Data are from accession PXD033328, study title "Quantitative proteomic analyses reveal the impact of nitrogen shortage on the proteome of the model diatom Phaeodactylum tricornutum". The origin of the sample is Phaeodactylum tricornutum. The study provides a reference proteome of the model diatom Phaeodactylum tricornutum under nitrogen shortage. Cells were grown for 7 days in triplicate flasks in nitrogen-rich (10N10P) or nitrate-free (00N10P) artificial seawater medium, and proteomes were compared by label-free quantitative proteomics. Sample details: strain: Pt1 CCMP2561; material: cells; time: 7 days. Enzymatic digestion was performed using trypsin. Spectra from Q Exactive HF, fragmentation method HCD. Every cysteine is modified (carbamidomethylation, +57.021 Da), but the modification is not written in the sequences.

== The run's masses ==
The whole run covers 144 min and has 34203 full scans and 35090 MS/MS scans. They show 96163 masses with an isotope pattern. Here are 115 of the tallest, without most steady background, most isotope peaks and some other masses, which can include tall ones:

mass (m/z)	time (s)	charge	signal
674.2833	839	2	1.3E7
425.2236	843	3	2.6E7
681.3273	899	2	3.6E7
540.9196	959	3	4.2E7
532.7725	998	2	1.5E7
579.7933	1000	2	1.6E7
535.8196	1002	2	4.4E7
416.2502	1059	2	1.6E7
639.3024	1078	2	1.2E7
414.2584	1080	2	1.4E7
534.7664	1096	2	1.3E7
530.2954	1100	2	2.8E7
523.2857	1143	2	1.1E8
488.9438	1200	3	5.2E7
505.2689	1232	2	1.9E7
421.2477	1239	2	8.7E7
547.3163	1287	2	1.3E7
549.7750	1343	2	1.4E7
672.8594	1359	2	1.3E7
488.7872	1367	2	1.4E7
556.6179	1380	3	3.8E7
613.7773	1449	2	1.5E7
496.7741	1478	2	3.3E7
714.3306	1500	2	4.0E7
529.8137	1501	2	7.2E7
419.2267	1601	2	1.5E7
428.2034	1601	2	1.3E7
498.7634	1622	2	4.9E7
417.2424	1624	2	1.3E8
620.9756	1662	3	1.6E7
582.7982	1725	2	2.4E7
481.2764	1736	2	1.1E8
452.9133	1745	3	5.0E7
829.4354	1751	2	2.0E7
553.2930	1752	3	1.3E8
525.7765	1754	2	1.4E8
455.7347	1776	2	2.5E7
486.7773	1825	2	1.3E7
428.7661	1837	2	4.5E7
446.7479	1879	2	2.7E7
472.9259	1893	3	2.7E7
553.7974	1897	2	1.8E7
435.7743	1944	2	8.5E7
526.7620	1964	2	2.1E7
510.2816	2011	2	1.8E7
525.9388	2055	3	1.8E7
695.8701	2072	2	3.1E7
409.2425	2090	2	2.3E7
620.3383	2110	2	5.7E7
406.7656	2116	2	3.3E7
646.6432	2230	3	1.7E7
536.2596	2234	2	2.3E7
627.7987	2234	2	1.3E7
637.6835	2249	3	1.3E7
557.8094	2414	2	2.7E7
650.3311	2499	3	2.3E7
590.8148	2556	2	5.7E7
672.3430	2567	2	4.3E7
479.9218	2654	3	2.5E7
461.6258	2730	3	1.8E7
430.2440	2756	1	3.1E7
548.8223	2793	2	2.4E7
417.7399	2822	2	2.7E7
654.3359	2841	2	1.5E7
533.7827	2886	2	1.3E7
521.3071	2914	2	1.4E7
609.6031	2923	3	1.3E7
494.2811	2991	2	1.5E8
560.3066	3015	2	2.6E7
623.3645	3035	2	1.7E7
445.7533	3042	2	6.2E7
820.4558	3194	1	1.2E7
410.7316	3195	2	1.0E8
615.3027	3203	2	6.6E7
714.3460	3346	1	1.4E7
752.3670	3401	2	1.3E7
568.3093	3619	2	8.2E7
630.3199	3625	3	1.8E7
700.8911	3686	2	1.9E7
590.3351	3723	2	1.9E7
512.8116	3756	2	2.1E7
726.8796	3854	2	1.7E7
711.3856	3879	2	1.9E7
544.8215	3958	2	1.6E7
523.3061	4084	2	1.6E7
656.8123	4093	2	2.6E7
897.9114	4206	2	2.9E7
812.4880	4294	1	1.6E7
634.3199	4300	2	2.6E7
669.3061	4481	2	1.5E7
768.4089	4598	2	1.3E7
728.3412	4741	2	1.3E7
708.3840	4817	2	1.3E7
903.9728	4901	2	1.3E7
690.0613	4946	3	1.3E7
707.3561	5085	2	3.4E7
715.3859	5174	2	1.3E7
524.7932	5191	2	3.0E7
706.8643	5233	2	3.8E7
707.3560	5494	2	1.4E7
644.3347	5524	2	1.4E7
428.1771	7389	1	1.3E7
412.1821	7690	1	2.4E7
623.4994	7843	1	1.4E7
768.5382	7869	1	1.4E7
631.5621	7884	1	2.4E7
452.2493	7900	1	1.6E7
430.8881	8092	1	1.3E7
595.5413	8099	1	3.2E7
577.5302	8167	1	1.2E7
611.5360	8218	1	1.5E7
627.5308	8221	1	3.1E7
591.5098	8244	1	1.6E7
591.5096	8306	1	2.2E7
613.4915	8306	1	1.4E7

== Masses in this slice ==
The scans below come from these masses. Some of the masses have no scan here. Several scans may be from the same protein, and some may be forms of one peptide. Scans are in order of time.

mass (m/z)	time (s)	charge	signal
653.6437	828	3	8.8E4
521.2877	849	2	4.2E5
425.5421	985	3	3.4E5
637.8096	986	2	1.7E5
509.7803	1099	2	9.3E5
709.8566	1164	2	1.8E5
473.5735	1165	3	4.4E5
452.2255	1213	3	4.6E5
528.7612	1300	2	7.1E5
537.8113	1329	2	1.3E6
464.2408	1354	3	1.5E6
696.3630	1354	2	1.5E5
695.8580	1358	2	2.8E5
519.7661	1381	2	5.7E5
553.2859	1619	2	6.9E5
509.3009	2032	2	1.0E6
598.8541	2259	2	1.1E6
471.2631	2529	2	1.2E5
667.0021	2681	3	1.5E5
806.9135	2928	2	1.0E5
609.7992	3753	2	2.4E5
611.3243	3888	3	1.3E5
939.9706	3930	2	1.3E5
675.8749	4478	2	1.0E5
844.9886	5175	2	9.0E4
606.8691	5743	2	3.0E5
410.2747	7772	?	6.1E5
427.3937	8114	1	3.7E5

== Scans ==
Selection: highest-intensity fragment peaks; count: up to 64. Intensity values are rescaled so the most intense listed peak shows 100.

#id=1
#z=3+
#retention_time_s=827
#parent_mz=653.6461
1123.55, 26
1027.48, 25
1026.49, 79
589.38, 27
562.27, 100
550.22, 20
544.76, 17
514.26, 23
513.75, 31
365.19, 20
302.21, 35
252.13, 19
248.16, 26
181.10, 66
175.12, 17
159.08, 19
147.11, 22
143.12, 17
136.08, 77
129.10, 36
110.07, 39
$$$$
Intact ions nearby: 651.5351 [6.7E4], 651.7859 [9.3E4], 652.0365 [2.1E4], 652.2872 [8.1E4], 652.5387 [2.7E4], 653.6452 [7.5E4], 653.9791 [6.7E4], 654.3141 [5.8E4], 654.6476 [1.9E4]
Likeliest peptide: QSSYTPTAPPGNSHSQATK
Confidence in the match: low
Fragment matches: Imm-H (110.07), y1-H2O+ (129.10), Imm-Y (136.08), y1+ (147.11), y2+ (248.16), internal-PPG (252.13), y10++ (513.75), y11++ (562.27), y10+ (1026.49), y11+ (1123.55)

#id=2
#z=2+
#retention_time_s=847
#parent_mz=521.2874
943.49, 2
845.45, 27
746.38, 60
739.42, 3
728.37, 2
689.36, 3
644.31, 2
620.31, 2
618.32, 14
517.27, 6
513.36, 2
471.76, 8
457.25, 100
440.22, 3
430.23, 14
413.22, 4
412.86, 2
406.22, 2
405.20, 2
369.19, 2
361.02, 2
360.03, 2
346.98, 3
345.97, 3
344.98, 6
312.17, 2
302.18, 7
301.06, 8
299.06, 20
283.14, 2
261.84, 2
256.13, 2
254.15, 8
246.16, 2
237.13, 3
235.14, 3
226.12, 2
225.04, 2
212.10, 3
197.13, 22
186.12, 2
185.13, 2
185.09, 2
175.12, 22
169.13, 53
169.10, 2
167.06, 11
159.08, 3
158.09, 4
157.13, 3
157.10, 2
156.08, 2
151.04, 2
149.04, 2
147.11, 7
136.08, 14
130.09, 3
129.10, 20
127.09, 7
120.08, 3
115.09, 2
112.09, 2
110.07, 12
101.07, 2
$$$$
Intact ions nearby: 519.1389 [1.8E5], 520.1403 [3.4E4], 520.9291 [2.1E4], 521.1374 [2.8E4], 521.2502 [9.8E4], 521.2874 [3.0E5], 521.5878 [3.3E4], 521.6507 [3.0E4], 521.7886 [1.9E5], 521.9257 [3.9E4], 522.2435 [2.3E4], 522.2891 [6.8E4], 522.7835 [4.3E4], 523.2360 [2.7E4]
Likeliest peptide: VPVGATSPASR
Confidence in the match: very high
Fragment matches: Imm-R-NH3 (112.09), internal-VG-CO (129.10), internal-VG (157.10), y1-NH3+ (158.09), internal-AS (159.08), internal-PA (169.10), a2+ (169.13), y1+ (175.12), internal-SP (185.09), b2+ (197.13), internal-PVG (254.15), internal-SPA (256.13), y4-NH3+ (413.22), y10++ (471.76), y5+ (517.27), y6+ (618.32), y7+ (689.36), y8-H2O+ (728.37), y8+ (746.38), y9+ (845.45)

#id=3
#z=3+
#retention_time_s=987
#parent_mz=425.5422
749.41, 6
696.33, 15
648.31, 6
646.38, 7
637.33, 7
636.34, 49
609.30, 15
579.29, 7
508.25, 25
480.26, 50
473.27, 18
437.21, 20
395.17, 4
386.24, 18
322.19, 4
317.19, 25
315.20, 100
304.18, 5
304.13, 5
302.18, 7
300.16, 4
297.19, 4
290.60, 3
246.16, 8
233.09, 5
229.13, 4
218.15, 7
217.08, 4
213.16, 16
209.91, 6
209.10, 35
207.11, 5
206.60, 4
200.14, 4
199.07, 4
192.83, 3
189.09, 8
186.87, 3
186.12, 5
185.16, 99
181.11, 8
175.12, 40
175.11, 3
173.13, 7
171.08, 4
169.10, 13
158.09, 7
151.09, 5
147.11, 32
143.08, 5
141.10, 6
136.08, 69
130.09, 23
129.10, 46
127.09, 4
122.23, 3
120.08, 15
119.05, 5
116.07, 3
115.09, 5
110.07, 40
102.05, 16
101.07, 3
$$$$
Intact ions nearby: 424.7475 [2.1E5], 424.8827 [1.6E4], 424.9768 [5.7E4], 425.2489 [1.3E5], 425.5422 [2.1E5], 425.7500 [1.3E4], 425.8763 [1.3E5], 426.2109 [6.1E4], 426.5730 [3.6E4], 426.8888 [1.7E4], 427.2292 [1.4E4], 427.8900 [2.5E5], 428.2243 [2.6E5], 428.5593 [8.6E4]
Likeliest peptide: HAIDAASEYAAR
Confidence in the match: very high
Fragment matches: Imm-E (102.05), Imm-H (110.07), Imm-Y (136.08), y1-NH3+ (158.09), y1+ (175.12), a2+ (181.11), b2+ (209.10), y2-NH3+ (229.13), y2+ (246.16), y3-NH3+ (300.16), b3-H2O+ (304.18), y3+ (317.19), b3+ (322.19), b4+ (437.21), y4+ (480.26), b5+ (508.25), b6+ (579.29), y5+ (609.30), b7-H2O+ (648.31), y6+ (696.33)

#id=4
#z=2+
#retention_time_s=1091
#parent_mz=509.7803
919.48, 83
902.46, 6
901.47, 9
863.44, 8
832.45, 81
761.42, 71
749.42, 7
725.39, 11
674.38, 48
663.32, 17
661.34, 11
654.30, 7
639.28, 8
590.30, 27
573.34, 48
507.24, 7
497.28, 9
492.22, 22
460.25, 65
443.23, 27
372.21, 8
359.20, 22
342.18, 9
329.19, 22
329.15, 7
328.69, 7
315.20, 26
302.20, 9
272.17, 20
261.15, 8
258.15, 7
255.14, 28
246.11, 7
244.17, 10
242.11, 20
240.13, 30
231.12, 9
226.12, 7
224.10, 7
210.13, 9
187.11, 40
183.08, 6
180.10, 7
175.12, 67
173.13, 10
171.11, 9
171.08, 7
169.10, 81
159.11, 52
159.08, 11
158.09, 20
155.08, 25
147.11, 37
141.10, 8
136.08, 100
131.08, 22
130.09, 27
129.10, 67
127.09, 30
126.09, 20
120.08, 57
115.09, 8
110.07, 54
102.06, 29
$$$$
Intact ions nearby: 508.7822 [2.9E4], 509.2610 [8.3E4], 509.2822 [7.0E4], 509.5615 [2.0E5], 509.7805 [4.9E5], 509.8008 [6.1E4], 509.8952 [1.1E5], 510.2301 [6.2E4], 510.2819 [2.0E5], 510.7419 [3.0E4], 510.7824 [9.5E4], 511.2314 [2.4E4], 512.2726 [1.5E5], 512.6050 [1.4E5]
Likeliest peptide: VSASTLTSPR
Confidence in the match: very high
Fragment matches: internal-SA-CO (131.08), y1-NH3+ (158.09), internal-SA (159.08), a2+ (159.11), b2-H2O+ (169.10), y1+ (175.12), b2+ (187.11), b3-H2O+ (240.13), internal-SAS (246.11), y2-NH3+ (255.14), b3+ (258.15), y2+ (272.17), y6-H2O++ (328.69), y3-NH3+ (342.18), y3+ (359.20), y7-H2O++ (372.21), y4+ (460.25), y5+ (573.34), y6+ (674.38), y7+ (761.42), y8+ (832.45), y9-H2O+ (901.47), y9-NH3+ (902.46), y9+ (919.48)

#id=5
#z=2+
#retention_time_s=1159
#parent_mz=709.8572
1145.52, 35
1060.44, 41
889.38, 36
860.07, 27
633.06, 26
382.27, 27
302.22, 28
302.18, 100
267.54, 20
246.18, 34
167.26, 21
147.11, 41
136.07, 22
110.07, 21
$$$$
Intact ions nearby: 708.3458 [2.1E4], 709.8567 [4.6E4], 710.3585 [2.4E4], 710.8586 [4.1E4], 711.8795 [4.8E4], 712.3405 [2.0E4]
Likeliest peptide: RCGELSADGNIVK
Confidence in the match: high
Fragment matches: y1+ (147.11), y2+ (246.18), b8+ (889.38), b10+ (1060.44)

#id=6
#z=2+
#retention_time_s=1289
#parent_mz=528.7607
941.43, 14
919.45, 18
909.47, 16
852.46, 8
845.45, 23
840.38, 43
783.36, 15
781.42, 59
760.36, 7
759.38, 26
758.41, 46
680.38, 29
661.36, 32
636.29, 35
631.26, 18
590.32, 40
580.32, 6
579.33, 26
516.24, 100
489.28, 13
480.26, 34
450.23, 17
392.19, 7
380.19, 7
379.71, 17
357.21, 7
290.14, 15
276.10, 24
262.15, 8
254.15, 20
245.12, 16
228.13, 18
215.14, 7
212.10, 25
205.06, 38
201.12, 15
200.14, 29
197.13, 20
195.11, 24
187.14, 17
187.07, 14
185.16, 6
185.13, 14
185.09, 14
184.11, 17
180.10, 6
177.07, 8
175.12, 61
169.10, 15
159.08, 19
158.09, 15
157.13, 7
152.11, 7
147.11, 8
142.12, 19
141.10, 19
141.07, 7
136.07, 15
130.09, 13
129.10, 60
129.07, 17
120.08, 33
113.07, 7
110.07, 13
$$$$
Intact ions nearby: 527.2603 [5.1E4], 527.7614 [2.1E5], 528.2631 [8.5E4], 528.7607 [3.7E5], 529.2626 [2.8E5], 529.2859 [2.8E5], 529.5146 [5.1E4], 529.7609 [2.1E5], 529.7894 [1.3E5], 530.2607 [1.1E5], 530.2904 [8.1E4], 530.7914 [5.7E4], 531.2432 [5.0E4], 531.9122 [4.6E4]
Likeliest peptide: M[+15.9949]GATTVAFSR
Confidence in the match: very high
Fragment matches: Imm-F (120.08), b2-CH4SO+ (141.07), y1-NH3+ (158.09), y1+ (175.12), a2+ (177.07), b2+ (205.06), b3-CH4SO+ (212.10), y2-NH3+ (245.12), y2+ (262.15), b3+ (276.10), y3-NH3+ (392.19), y4+ (480.26), y5+ (579.33), y6+ (680.38), y7+ (781.42), y8+ (852.46), y9+ (909.47)

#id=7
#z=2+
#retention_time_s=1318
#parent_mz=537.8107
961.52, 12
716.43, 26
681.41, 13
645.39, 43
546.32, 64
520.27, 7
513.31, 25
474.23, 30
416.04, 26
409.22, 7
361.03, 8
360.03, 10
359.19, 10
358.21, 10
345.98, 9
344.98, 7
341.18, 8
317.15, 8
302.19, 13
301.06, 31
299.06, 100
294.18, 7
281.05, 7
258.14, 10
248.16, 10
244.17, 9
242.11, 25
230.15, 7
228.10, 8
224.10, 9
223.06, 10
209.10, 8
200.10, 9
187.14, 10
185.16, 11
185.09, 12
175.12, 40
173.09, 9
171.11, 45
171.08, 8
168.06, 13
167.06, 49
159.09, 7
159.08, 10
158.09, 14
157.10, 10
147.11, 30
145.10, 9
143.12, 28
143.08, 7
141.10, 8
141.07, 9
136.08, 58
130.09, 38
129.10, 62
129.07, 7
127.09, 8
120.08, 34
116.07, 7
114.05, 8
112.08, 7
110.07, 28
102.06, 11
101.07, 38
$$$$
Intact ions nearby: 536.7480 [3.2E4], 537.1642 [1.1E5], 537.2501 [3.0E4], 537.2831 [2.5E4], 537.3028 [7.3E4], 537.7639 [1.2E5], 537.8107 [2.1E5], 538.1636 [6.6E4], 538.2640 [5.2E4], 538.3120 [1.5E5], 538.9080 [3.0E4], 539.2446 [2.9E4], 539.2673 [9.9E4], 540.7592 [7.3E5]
Likeliest peptide: LGSTAVGLQTK
Confidence in the match: very high
Fragment matches: Imm-Q (101.07), y1-H2O+ (129.10), y1-NH3+ (130.09), a2+ (143.12), y1+ (147.11), b2+ (171.11), a3+ (230.15), y2+ (248.16), b3+ (258.14), internal-GSTA (317.15), b4-H2O+ (341.18), y3-H2O+ (358.21), b4+ (359.19), y5+ (546.32), y6+ (645.39), y7+ (716.43)

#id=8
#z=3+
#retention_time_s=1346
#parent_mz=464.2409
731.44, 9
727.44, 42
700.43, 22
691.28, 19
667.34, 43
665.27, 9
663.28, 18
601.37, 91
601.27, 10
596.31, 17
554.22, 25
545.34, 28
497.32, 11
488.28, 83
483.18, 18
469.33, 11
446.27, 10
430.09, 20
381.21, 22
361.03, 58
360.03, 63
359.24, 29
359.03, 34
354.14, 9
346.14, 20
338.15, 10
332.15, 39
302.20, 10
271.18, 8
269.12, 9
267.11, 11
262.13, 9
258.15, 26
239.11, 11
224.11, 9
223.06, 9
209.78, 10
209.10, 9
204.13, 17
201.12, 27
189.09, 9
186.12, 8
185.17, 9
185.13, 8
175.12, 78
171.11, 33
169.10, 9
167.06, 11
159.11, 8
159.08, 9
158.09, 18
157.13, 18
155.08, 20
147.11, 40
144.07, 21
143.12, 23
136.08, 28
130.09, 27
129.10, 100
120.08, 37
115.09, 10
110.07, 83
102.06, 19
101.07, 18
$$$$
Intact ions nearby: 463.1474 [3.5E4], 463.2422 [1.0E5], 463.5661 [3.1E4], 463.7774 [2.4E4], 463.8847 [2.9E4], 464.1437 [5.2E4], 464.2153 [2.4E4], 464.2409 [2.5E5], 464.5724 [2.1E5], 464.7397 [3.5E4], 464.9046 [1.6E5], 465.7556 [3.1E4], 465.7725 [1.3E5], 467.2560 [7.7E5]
Likeliest peptide: DTHEAHVIEAIR
Confidence in the match: very high
Fragment matches: Imm-E (102.06), Imm-H (110.07), y1-NH3+ (158.09), y1+ (175.12), a2+ (189.09), y2-NH3+ (271.18), internal-HEA (338.15), b6++ (346.14), b3+ (354.14), y3+ (359.24), b4+ (483.18), y4+ (488.28), b5+ (554.22), y5+ (601.37), a6+ (663.28), b6+ (691.28), y6+ (700.43)

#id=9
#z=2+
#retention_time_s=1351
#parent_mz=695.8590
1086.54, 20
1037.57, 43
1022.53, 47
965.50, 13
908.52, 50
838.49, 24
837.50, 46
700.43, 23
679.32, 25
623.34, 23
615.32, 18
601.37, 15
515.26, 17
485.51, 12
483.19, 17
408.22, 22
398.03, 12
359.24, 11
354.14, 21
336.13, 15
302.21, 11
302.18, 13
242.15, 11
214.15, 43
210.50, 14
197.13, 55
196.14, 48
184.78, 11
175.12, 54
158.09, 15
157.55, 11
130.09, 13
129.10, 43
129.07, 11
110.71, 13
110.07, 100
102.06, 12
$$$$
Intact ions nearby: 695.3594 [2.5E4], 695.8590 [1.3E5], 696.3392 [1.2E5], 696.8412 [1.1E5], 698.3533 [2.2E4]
The same neutral mass as scan 8, at another charge and at about the same time. Recurring here: that scan's b3+, b4+, y1+, y3+, y5+ and y6+.
Likeliest peptide: DTHEAHVIEAIR
Confidence in the match: very high
Fragment matches: Imm-E (102.06), Imm-H (110.07), y1-NH3+ (158.09), y1+ (175.12), b3-H2O+ (336.13), b3+ (354.14), y3+ (359.24), b4+ (483.19), y5+ (601.37), y6+ (700.43), y7+ (837.50), y8+ (908.52), y9+ (1037.57)

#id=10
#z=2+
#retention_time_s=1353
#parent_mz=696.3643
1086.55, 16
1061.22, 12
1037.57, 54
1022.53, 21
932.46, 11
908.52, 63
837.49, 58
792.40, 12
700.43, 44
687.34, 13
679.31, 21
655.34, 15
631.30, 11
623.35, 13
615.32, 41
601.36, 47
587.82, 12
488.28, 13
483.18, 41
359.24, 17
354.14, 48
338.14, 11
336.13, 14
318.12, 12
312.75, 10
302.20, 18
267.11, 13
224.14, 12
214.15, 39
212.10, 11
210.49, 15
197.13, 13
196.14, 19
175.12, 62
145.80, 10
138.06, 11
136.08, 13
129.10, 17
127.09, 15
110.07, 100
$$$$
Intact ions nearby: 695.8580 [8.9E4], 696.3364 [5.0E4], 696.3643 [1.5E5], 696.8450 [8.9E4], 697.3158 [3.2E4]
Likeliest peptide: DTHEAHVIEAIR picked at isotope +1
Confidence in the match: high
Fragment matches: Imm-H (110.07), y1+ (175.12), internal-HE (267.11), b3-H2O+ (336.13), internal-HEA (338.14), b3+ (354.14), y3+ (359.24), b4+ (483.18), y4+ (488.28), y10++ (587.82), y5+ (601.36), parent-NH3++ (687.34), y6+ (700.43), y7+ (837.49), y8+ (908.52), y9+ (1037.57)

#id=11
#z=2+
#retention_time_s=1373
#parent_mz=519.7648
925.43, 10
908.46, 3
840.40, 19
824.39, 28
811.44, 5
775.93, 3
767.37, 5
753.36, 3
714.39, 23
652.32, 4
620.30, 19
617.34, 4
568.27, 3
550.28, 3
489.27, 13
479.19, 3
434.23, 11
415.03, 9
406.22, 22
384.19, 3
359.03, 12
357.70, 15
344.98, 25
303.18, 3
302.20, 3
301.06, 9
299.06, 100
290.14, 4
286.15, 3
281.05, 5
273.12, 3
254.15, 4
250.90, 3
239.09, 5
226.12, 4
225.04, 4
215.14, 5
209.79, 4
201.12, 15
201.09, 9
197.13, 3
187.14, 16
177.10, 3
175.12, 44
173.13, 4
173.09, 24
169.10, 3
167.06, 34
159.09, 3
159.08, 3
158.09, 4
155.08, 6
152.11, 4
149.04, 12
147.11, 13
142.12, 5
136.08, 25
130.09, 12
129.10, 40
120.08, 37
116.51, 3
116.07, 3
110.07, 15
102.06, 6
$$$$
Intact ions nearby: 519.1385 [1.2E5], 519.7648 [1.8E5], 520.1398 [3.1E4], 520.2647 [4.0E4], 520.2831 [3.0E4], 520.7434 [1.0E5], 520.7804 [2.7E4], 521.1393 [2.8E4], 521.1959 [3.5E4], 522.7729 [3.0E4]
Likeliest peptide: LTGFGETSAR
Confidence in the match: very high
Fragment matches: Imm-E (102.06), Imm-F (120.08), y1-NH3+ (158.09), y1+ (175.12), a2+ (187.14), b2-H2O+ (197.13), b2+ (215.14), b3-H2O+ (254.15), y7++ (384.19), y4+ (434.23), y6+ (620.30), y7+ (767.37), y8+ (824.39), y9+ (925.43)

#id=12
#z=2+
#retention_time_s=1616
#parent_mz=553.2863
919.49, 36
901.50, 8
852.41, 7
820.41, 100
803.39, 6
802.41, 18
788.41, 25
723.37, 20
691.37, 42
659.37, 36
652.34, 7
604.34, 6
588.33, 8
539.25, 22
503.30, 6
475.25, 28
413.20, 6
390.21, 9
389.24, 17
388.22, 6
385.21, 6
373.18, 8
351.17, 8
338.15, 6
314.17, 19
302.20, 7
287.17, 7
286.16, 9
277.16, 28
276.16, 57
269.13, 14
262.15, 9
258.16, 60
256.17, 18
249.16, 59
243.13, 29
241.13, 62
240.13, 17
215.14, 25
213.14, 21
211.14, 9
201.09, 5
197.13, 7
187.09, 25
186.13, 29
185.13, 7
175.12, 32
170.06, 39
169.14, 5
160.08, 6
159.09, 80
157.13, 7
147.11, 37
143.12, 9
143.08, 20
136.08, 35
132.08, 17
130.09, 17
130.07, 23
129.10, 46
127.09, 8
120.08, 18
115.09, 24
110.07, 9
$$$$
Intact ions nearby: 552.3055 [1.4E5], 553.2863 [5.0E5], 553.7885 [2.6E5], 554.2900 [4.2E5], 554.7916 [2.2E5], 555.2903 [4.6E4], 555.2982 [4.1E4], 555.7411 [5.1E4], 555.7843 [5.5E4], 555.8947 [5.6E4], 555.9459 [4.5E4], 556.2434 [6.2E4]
Likeliest peptide: WVESTLQSR
Confidence in the match: very high
Fragment matches: Imm-W (159.09), y1+ (175.12), a2+ (258.16), y2+ (262.15), b2+ (286.16), y3-NH3+ (373.18), y3+ (390.21), y4+ (503.30), y5+ (604.34), y6+ (691.37), y7-H2O+ (802.41), y7-NH3+ (803.39), y7+ (820.41), y8+ (919.49)

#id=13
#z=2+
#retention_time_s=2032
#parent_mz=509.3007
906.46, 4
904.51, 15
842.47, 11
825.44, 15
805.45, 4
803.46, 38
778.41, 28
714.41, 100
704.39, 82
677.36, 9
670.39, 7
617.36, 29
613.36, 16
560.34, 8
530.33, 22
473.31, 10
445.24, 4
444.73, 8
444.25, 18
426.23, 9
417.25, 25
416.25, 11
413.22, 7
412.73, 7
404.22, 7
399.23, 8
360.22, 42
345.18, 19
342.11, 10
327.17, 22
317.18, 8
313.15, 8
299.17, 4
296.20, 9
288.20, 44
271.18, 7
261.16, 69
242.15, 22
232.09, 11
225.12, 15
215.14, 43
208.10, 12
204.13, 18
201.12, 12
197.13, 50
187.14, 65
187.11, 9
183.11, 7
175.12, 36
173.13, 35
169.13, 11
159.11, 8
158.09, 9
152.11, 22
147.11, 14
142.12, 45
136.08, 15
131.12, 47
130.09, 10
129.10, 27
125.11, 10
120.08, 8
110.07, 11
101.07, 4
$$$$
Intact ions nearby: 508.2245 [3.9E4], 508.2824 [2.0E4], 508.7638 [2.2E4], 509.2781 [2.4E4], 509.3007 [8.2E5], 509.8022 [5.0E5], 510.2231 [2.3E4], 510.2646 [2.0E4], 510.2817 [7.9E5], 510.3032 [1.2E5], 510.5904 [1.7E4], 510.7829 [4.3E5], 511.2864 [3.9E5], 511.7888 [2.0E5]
Likeliest peptide: LTVSGSLVGGK
Confidence in the match: very high
Fragment matches: y1-H2O+ (129.10), y1-NH3+ (130.09), y1+ (147.11), internal-TV-CO (173.13), internal-TV-H2O (183.11), y2-NH3+ (187.11), a2+ (187.14), b2-H2O+ (197.13), internal-TV (201.12), y2+ (204.13), b2+ (215.14), internal-SGS (232.09), y3+ (261.16), b3-H2O+ (296.20), internal-TVSG (345.18), y4+ (360.22), y10-NH3++ (444.25), y5+ (473.31), y6+ (560.34), y7+ (617.36), y8+ (704.39), y9+ (803.46), y10+ (904.51)

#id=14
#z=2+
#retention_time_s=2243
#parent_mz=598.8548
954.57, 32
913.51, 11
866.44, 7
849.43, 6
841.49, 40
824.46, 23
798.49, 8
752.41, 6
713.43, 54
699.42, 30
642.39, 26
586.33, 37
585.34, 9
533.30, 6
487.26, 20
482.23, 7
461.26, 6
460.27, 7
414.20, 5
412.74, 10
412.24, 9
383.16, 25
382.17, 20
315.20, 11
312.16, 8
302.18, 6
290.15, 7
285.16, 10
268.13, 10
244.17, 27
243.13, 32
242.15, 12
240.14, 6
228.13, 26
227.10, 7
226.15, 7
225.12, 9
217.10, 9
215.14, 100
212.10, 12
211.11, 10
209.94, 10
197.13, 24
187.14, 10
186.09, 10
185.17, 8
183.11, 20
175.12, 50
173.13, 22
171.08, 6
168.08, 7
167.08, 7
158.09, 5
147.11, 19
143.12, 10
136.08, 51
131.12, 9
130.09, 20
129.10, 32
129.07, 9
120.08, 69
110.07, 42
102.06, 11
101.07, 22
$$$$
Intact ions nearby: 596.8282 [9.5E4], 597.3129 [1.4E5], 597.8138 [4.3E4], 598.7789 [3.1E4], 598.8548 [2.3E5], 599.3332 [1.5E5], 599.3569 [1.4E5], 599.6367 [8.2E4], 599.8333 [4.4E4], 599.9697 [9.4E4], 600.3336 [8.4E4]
Likeliest peptide: EILQALERPK
Confidence in the match: very high
Fragment matches: Imm-Q (101.07), a1+ (102.06), y1-H2O+ (129.10), y1-NH3+ (130.09), y1+ (147.11), a2+ (215.14), b2-H2O+ (225.12), y2-H2O+ (226.15), b2+ (243.13), y2+ (244.17), y7-H2O++ (412.24), y5+ (642.39), y6+ (713.43), y7-NH3+ (824.46), y7+ (841.49), y8+ (954.57)

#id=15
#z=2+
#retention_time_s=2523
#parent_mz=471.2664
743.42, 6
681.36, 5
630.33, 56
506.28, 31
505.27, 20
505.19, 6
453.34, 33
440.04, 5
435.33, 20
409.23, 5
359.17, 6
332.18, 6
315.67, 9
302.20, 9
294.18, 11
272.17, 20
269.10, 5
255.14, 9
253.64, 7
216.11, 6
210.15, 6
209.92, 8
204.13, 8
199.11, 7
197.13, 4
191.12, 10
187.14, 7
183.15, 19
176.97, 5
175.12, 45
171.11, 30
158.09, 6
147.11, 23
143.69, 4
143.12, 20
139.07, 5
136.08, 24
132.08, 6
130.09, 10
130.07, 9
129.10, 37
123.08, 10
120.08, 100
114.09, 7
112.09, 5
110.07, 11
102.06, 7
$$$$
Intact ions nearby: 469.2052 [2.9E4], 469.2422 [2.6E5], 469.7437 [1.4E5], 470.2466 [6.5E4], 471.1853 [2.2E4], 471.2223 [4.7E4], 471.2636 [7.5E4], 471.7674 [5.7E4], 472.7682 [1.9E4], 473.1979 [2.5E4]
Likeliest peptide: TPLPFNPR
Confidence in the match: low
Fragment matches: Imm-R-NH3 (112.09), Imm-F (120.08), y1-NH3+ (158.09), a2+ (171.11), y1+ (175.12), b2+ (199.11), y2-NH3+ (255.14), y2+ (272.17), b3-H2O+ (294.18), y5++ (315.67), internal-PFN (359.17), y5+ (630.33), y6+ (743.42)

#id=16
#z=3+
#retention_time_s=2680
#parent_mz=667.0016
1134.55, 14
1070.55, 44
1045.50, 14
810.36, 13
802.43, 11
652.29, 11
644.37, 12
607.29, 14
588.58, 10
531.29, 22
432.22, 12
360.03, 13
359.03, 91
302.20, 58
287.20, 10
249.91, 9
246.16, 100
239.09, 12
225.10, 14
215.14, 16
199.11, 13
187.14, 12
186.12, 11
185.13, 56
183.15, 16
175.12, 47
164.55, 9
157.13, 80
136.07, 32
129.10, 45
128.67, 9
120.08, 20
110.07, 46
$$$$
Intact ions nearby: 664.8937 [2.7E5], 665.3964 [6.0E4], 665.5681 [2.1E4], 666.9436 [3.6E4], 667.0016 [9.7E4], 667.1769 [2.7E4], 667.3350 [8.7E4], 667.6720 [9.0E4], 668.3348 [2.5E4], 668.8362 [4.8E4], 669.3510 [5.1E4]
Likeliest peptide: IAEVDSHIGAAM[+15.9949]SGLVADAR
Confidence in the match: high
Fragment matches: Imm-H (110.07), a2+ (157.13), y1+ (175.12), b2+ (185.13), internal-SH (225.10), y2+ (246.16), y4+ (432.22), y5+ (531.29), y6+ (644.37), y12-CH4SO+ (1070.55), y12+ (1134.55)

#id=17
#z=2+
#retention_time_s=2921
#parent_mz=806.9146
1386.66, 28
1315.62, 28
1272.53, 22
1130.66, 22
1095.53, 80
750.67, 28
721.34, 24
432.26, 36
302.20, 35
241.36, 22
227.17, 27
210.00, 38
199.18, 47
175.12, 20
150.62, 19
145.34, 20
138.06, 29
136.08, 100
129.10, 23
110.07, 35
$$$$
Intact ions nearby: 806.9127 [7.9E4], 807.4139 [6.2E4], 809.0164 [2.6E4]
Likeliest peptide: LLAGYSSSISSDGISR
Confidence in the match: high
Fragment matches: Imm-Y (136.08), y1+ (175.12), a2+ (199.18), b2+ (227.17), y4+ (432.26), y7+ (721.34), y11+ (1095.53), y13+ (1315.62), y14+ (1386.66)

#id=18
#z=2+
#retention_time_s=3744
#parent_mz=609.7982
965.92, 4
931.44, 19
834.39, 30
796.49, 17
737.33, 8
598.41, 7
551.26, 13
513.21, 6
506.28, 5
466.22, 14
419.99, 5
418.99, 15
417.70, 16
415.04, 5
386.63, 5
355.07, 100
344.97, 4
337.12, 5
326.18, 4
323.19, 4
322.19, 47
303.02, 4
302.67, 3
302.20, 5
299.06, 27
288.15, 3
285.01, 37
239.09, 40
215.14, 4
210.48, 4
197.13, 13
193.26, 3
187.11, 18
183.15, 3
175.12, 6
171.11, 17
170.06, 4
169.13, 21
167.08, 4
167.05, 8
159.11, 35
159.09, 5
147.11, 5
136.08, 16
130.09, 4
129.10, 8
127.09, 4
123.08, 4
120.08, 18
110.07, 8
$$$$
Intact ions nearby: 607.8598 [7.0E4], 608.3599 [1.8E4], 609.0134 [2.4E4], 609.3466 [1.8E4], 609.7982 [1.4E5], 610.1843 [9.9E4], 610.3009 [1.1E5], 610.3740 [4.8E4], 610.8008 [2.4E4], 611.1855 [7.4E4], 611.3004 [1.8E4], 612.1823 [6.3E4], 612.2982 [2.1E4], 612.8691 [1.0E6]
Likeliest peptide: SVTPPWGGDFR
Confidence in the match: very high
Fragment matches: Imm-F (120.08), Imm-W (159.09), a2+ (159.11), y1+ (175.12), b2+ (187.11), b3+ (288.15), y2+ (322.19), y7++ (417.70), y8++ (466.22), internal-PWGGD (513.21), y5+ (551.26), y6+ (737.33), y7+ (834.39), y8+ (931.44)

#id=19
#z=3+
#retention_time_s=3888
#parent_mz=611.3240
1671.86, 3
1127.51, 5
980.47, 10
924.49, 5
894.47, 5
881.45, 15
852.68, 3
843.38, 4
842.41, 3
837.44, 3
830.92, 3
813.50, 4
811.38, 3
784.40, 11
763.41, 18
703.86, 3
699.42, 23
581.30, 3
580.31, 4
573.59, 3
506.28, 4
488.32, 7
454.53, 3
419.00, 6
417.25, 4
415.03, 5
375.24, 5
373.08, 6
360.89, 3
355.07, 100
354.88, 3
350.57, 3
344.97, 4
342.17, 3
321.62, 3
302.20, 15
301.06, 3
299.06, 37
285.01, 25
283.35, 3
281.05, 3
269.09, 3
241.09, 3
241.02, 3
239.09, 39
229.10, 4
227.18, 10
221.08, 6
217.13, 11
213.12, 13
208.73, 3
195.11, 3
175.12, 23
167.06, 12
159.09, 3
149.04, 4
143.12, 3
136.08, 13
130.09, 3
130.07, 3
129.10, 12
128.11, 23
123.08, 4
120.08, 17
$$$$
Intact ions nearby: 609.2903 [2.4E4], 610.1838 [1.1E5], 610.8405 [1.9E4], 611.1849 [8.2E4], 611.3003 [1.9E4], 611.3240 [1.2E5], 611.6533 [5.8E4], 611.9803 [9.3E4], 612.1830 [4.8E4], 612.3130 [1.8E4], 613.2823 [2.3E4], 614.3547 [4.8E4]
Likeliest peptide: NNLKEDELIGAM[+15.9949]IISR
Confidence in the match: high
Fragment matches: y1+ (175.12), b2+ (229.10), y3+ (375.24), y4+ (488.32), b5-H2O+ (581.30), y7-CH4SO+ (699.42), y7+ (763.41), b7+ (843.38)

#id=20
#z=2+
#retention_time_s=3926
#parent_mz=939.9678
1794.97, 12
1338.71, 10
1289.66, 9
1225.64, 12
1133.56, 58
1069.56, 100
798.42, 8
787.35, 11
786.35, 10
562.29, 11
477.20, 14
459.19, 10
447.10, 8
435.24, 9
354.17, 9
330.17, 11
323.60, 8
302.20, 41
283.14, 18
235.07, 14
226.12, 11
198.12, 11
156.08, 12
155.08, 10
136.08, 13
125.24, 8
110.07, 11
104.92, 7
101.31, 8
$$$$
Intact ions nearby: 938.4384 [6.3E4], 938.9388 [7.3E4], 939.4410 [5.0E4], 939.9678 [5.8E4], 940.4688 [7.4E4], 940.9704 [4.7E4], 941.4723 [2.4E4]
Likeliest peptide: IESM[+15.9949]LGVPQLSTGDM[+15.9949]LR
Confidence in the match: high
Fragment matches: b3+ (330.17), y3+ (435.24), b4-H2O+ (459.19), b4+ (477.20), y10-CH4SO+ (1069.56), y10+ (1133.56), y12-CH4SO+ (1225.64), y12+ (1289.66)

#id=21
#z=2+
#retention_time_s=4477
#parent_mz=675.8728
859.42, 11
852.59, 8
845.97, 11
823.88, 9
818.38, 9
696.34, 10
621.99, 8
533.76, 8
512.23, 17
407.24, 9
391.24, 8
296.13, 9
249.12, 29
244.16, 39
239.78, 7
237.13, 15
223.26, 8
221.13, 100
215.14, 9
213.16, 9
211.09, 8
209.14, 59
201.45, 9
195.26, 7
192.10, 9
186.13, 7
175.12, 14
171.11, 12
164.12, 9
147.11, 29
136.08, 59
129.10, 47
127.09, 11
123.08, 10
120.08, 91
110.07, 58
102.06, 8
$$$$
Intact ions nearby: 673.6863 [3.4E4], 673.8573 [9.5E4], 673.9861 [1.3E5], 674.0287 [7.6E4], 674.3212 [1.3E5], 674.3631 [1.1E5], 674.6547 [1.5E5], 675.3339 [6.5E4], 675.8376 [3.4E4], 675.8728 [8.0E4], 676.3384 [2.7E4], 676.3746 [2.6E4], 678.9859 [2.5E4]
Likeliest peptide: HVIGIPDDIFPK
Confidence in the match: low
Fragment matches: Imm-H (110.07), Imm-F (120.08), y1-H2O+ (129.10), y1+ (147.11), a2+ (209.14), b2+ (237.13), y2+ (244.16), y3+ (391.24), b4+ (407.24)

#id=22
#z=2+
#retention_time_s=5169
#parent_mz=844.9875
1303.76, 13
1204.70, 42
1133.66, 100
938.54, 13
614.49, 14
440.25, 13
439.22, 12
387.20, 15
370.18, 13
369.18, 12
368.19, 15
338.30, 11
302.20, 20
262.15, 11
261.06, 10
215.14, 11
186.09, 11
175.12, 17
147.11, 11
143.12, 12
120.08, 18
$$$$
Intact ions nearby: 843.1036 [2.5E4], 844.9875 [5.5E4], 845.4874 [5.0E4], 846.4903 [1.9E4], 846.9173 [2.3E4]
Likeliest peptide: QGSLVAPVPLIQVPDR
Confidence in the match: high
Fragment matches: y1+ (175.12), b2+ (186.09), b4-H2O+ (368.19), y3+ (387.20), y10+ (1133.66), y11+ (1204.70), y12+ (1303.76)

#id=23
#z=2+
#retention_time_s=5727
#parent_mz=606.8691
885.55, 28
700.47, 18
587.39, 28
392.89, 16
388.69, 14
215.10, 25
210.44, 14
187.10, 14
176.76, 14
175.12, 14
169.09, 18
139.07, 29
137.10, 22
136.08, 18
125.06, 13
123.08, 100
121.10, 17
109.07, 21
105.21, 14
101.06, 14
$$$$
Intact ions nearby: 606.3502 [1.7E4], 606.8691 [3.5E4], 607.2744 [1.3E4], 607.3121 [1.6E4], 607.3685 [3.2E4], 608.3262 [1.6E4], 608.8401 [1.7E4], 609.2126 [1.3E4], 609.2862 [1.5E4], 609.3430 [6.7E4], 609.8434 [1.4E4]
Likeliest peptide: VDIGQILISVR
Confidence in the match: very high
Fragment matches: y1+ (175.12), b2+ (215.10), y5+ (587.39), y6+ (700.47), y8+ (885.55)

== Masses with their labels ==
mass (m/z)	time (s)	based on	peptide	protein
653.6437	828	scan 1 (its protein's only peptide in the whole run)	QSSYTPTAPPGNSHSQATK (uncertain)	Fe2OG dioxygenase domain-containing protein (B5Y5K1), if the peptide is right (rests on one peptide)
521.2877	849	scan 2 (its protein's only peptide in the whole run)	VPVGATSPASR	MINDY deubiquitinase domain-containing protein (A0A8J9S1X1) (rests on one peptide)
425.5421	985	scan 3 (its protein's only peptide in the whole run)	HAIDAASEYAAR	NAD-dependent epimerase/dehydratase domain-containing protein (A0A8J9XAW4) (rests on one peptide)
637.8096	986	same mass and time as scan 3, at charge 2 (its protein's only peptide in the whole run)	HAIDAASEYAAR	NAD-dependent epimerase/dehydratase domain-containing protein (A0A8J9XAW4) (rests on one peptide)
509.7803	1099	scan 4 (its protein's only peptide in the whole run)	VSASTLTSPR	Uncharacterized protein (A0A8J9X2U3) (rests on one peptide)
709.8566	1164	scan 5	RCGELSADGNIVK	60S ribosomal protein L10 (A0A8J9TUZ2)
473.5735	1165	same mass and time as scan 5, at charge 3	RCGELSADGNIVK	60S ribosomal protein L10 (A0A8J9TUZ2)
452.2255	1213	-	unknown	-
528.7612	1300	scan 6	M[+15.9949]GATTVAFSR	Enoyl reductase (ER) domain-containing protein (B7GA85)
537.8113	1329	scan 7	LGSTAVGLQTK	Proteasome subunit alpha type (B5Y3Q6)
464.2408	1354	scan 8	DTHEAHVIEAIR	60S ribosomal protein L10 (A0A8J9TUZ2)
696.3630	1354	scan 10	DTHEAHVIEAIR picked at isotope +1	60S ribosomal protein L10 (A0A8J9TUZ2)
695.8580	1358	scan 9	DTHEAHVIEAIR	60S ribosomal protein L10 (A0A8J9TUZ2)
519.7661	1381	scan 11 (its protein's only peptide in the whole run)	LTGFGETSAR	Uncharacterized protein (B7FWQ7) (rests on one peptide)
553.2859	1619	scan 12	WVESTLQSR	NADPH-dependent FMN reductase-like domain-containing protein (B7G3F2)
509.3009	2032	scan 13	LTVSGSLVGGK	Enoyl reductase (ER) domain-containing protein (B7GA85)
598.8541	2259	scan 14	EILQALERPK	Adenylate kinase active site lid domain-containing protein (A0A8J9T915)
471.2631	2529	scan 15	TPLPFNPR (only a guess)	Homoserine dehydrogenase (A0A8J9TFZ9), if the peptide is right
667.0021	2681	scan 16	IAEVDSHIGAAM[+15.9949]SGLVADAR	Proteasome subunit alpha type (B5Y3Q6)
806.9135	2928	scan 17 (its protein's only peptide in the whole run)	LLAGYSSSISSDGISR	PAS domain-containing protein (B7FSW1) (rests on one peptide)
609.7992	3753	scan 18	SVTPPWGGDFR	NADPH-dependent FMN reductase-like domain-containing protein (B7G3F2)
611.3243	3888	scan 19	NNLKEDELIGAM[+15.9949]IISR	groEL
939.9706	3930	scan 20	IESM[+15.9949]LGVPQLSTGDM[+15.9949]LR	Adenylate kinase active site lid domain-containing protein (A0A8J9T915)
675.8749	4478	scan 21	HVIGIPDDIFPK (uncertain)	SET domain-containing protein (B7FNU8), if the peptide is right
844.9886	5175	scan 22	QGSLVAPVPLIQVPDR	SET domain-containing protein (B7FNU8)
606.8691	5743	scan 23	VDIGQILISVR	60S ribosomal protein L10 (A0A8J9TUZ2)
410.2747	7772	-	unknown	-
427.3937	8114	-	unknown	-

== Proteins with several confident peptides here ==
- Scans 5, 8, 9, 10 and 23: 3 peptides of 60S ribosomal protein L10 (PTTT1_LOCUS41520, A0A8J9TUZ2). These scans cover residues 129-139, 142-153 and 186-198 of its 217 residues.
- Scans 6 and 13: 2 peptides of Enoyl reductase (ER) domain-containing protein (PHATRDRAFT_30246, B7GA85). These scans cover residues 208-217 and 298-308 of its 358 residues.
- Scans 7 and 16: 2 peptides of Proteasome subunit alpha type (PHATR_28202, B5Y3Q6). These scans cover residues 33-43 and 67-86 of its 245 residues.
- Scans 12 and 18: 2 peptides of NADPH-dependent FMN reductase-like domain-containing protein (PHATRDRAFT_37671, B7G3F2). These scans cover residues 83-93 and 101-109 of its 289 residues.
- Scans 14 and 20: 2 peptides of Adenylate kinase active site lid domain-containing protein (PTTT1_LOCUS12853, A0A8J9T915). These scans cover residues 18-34 and 217-226 of its 228 residues.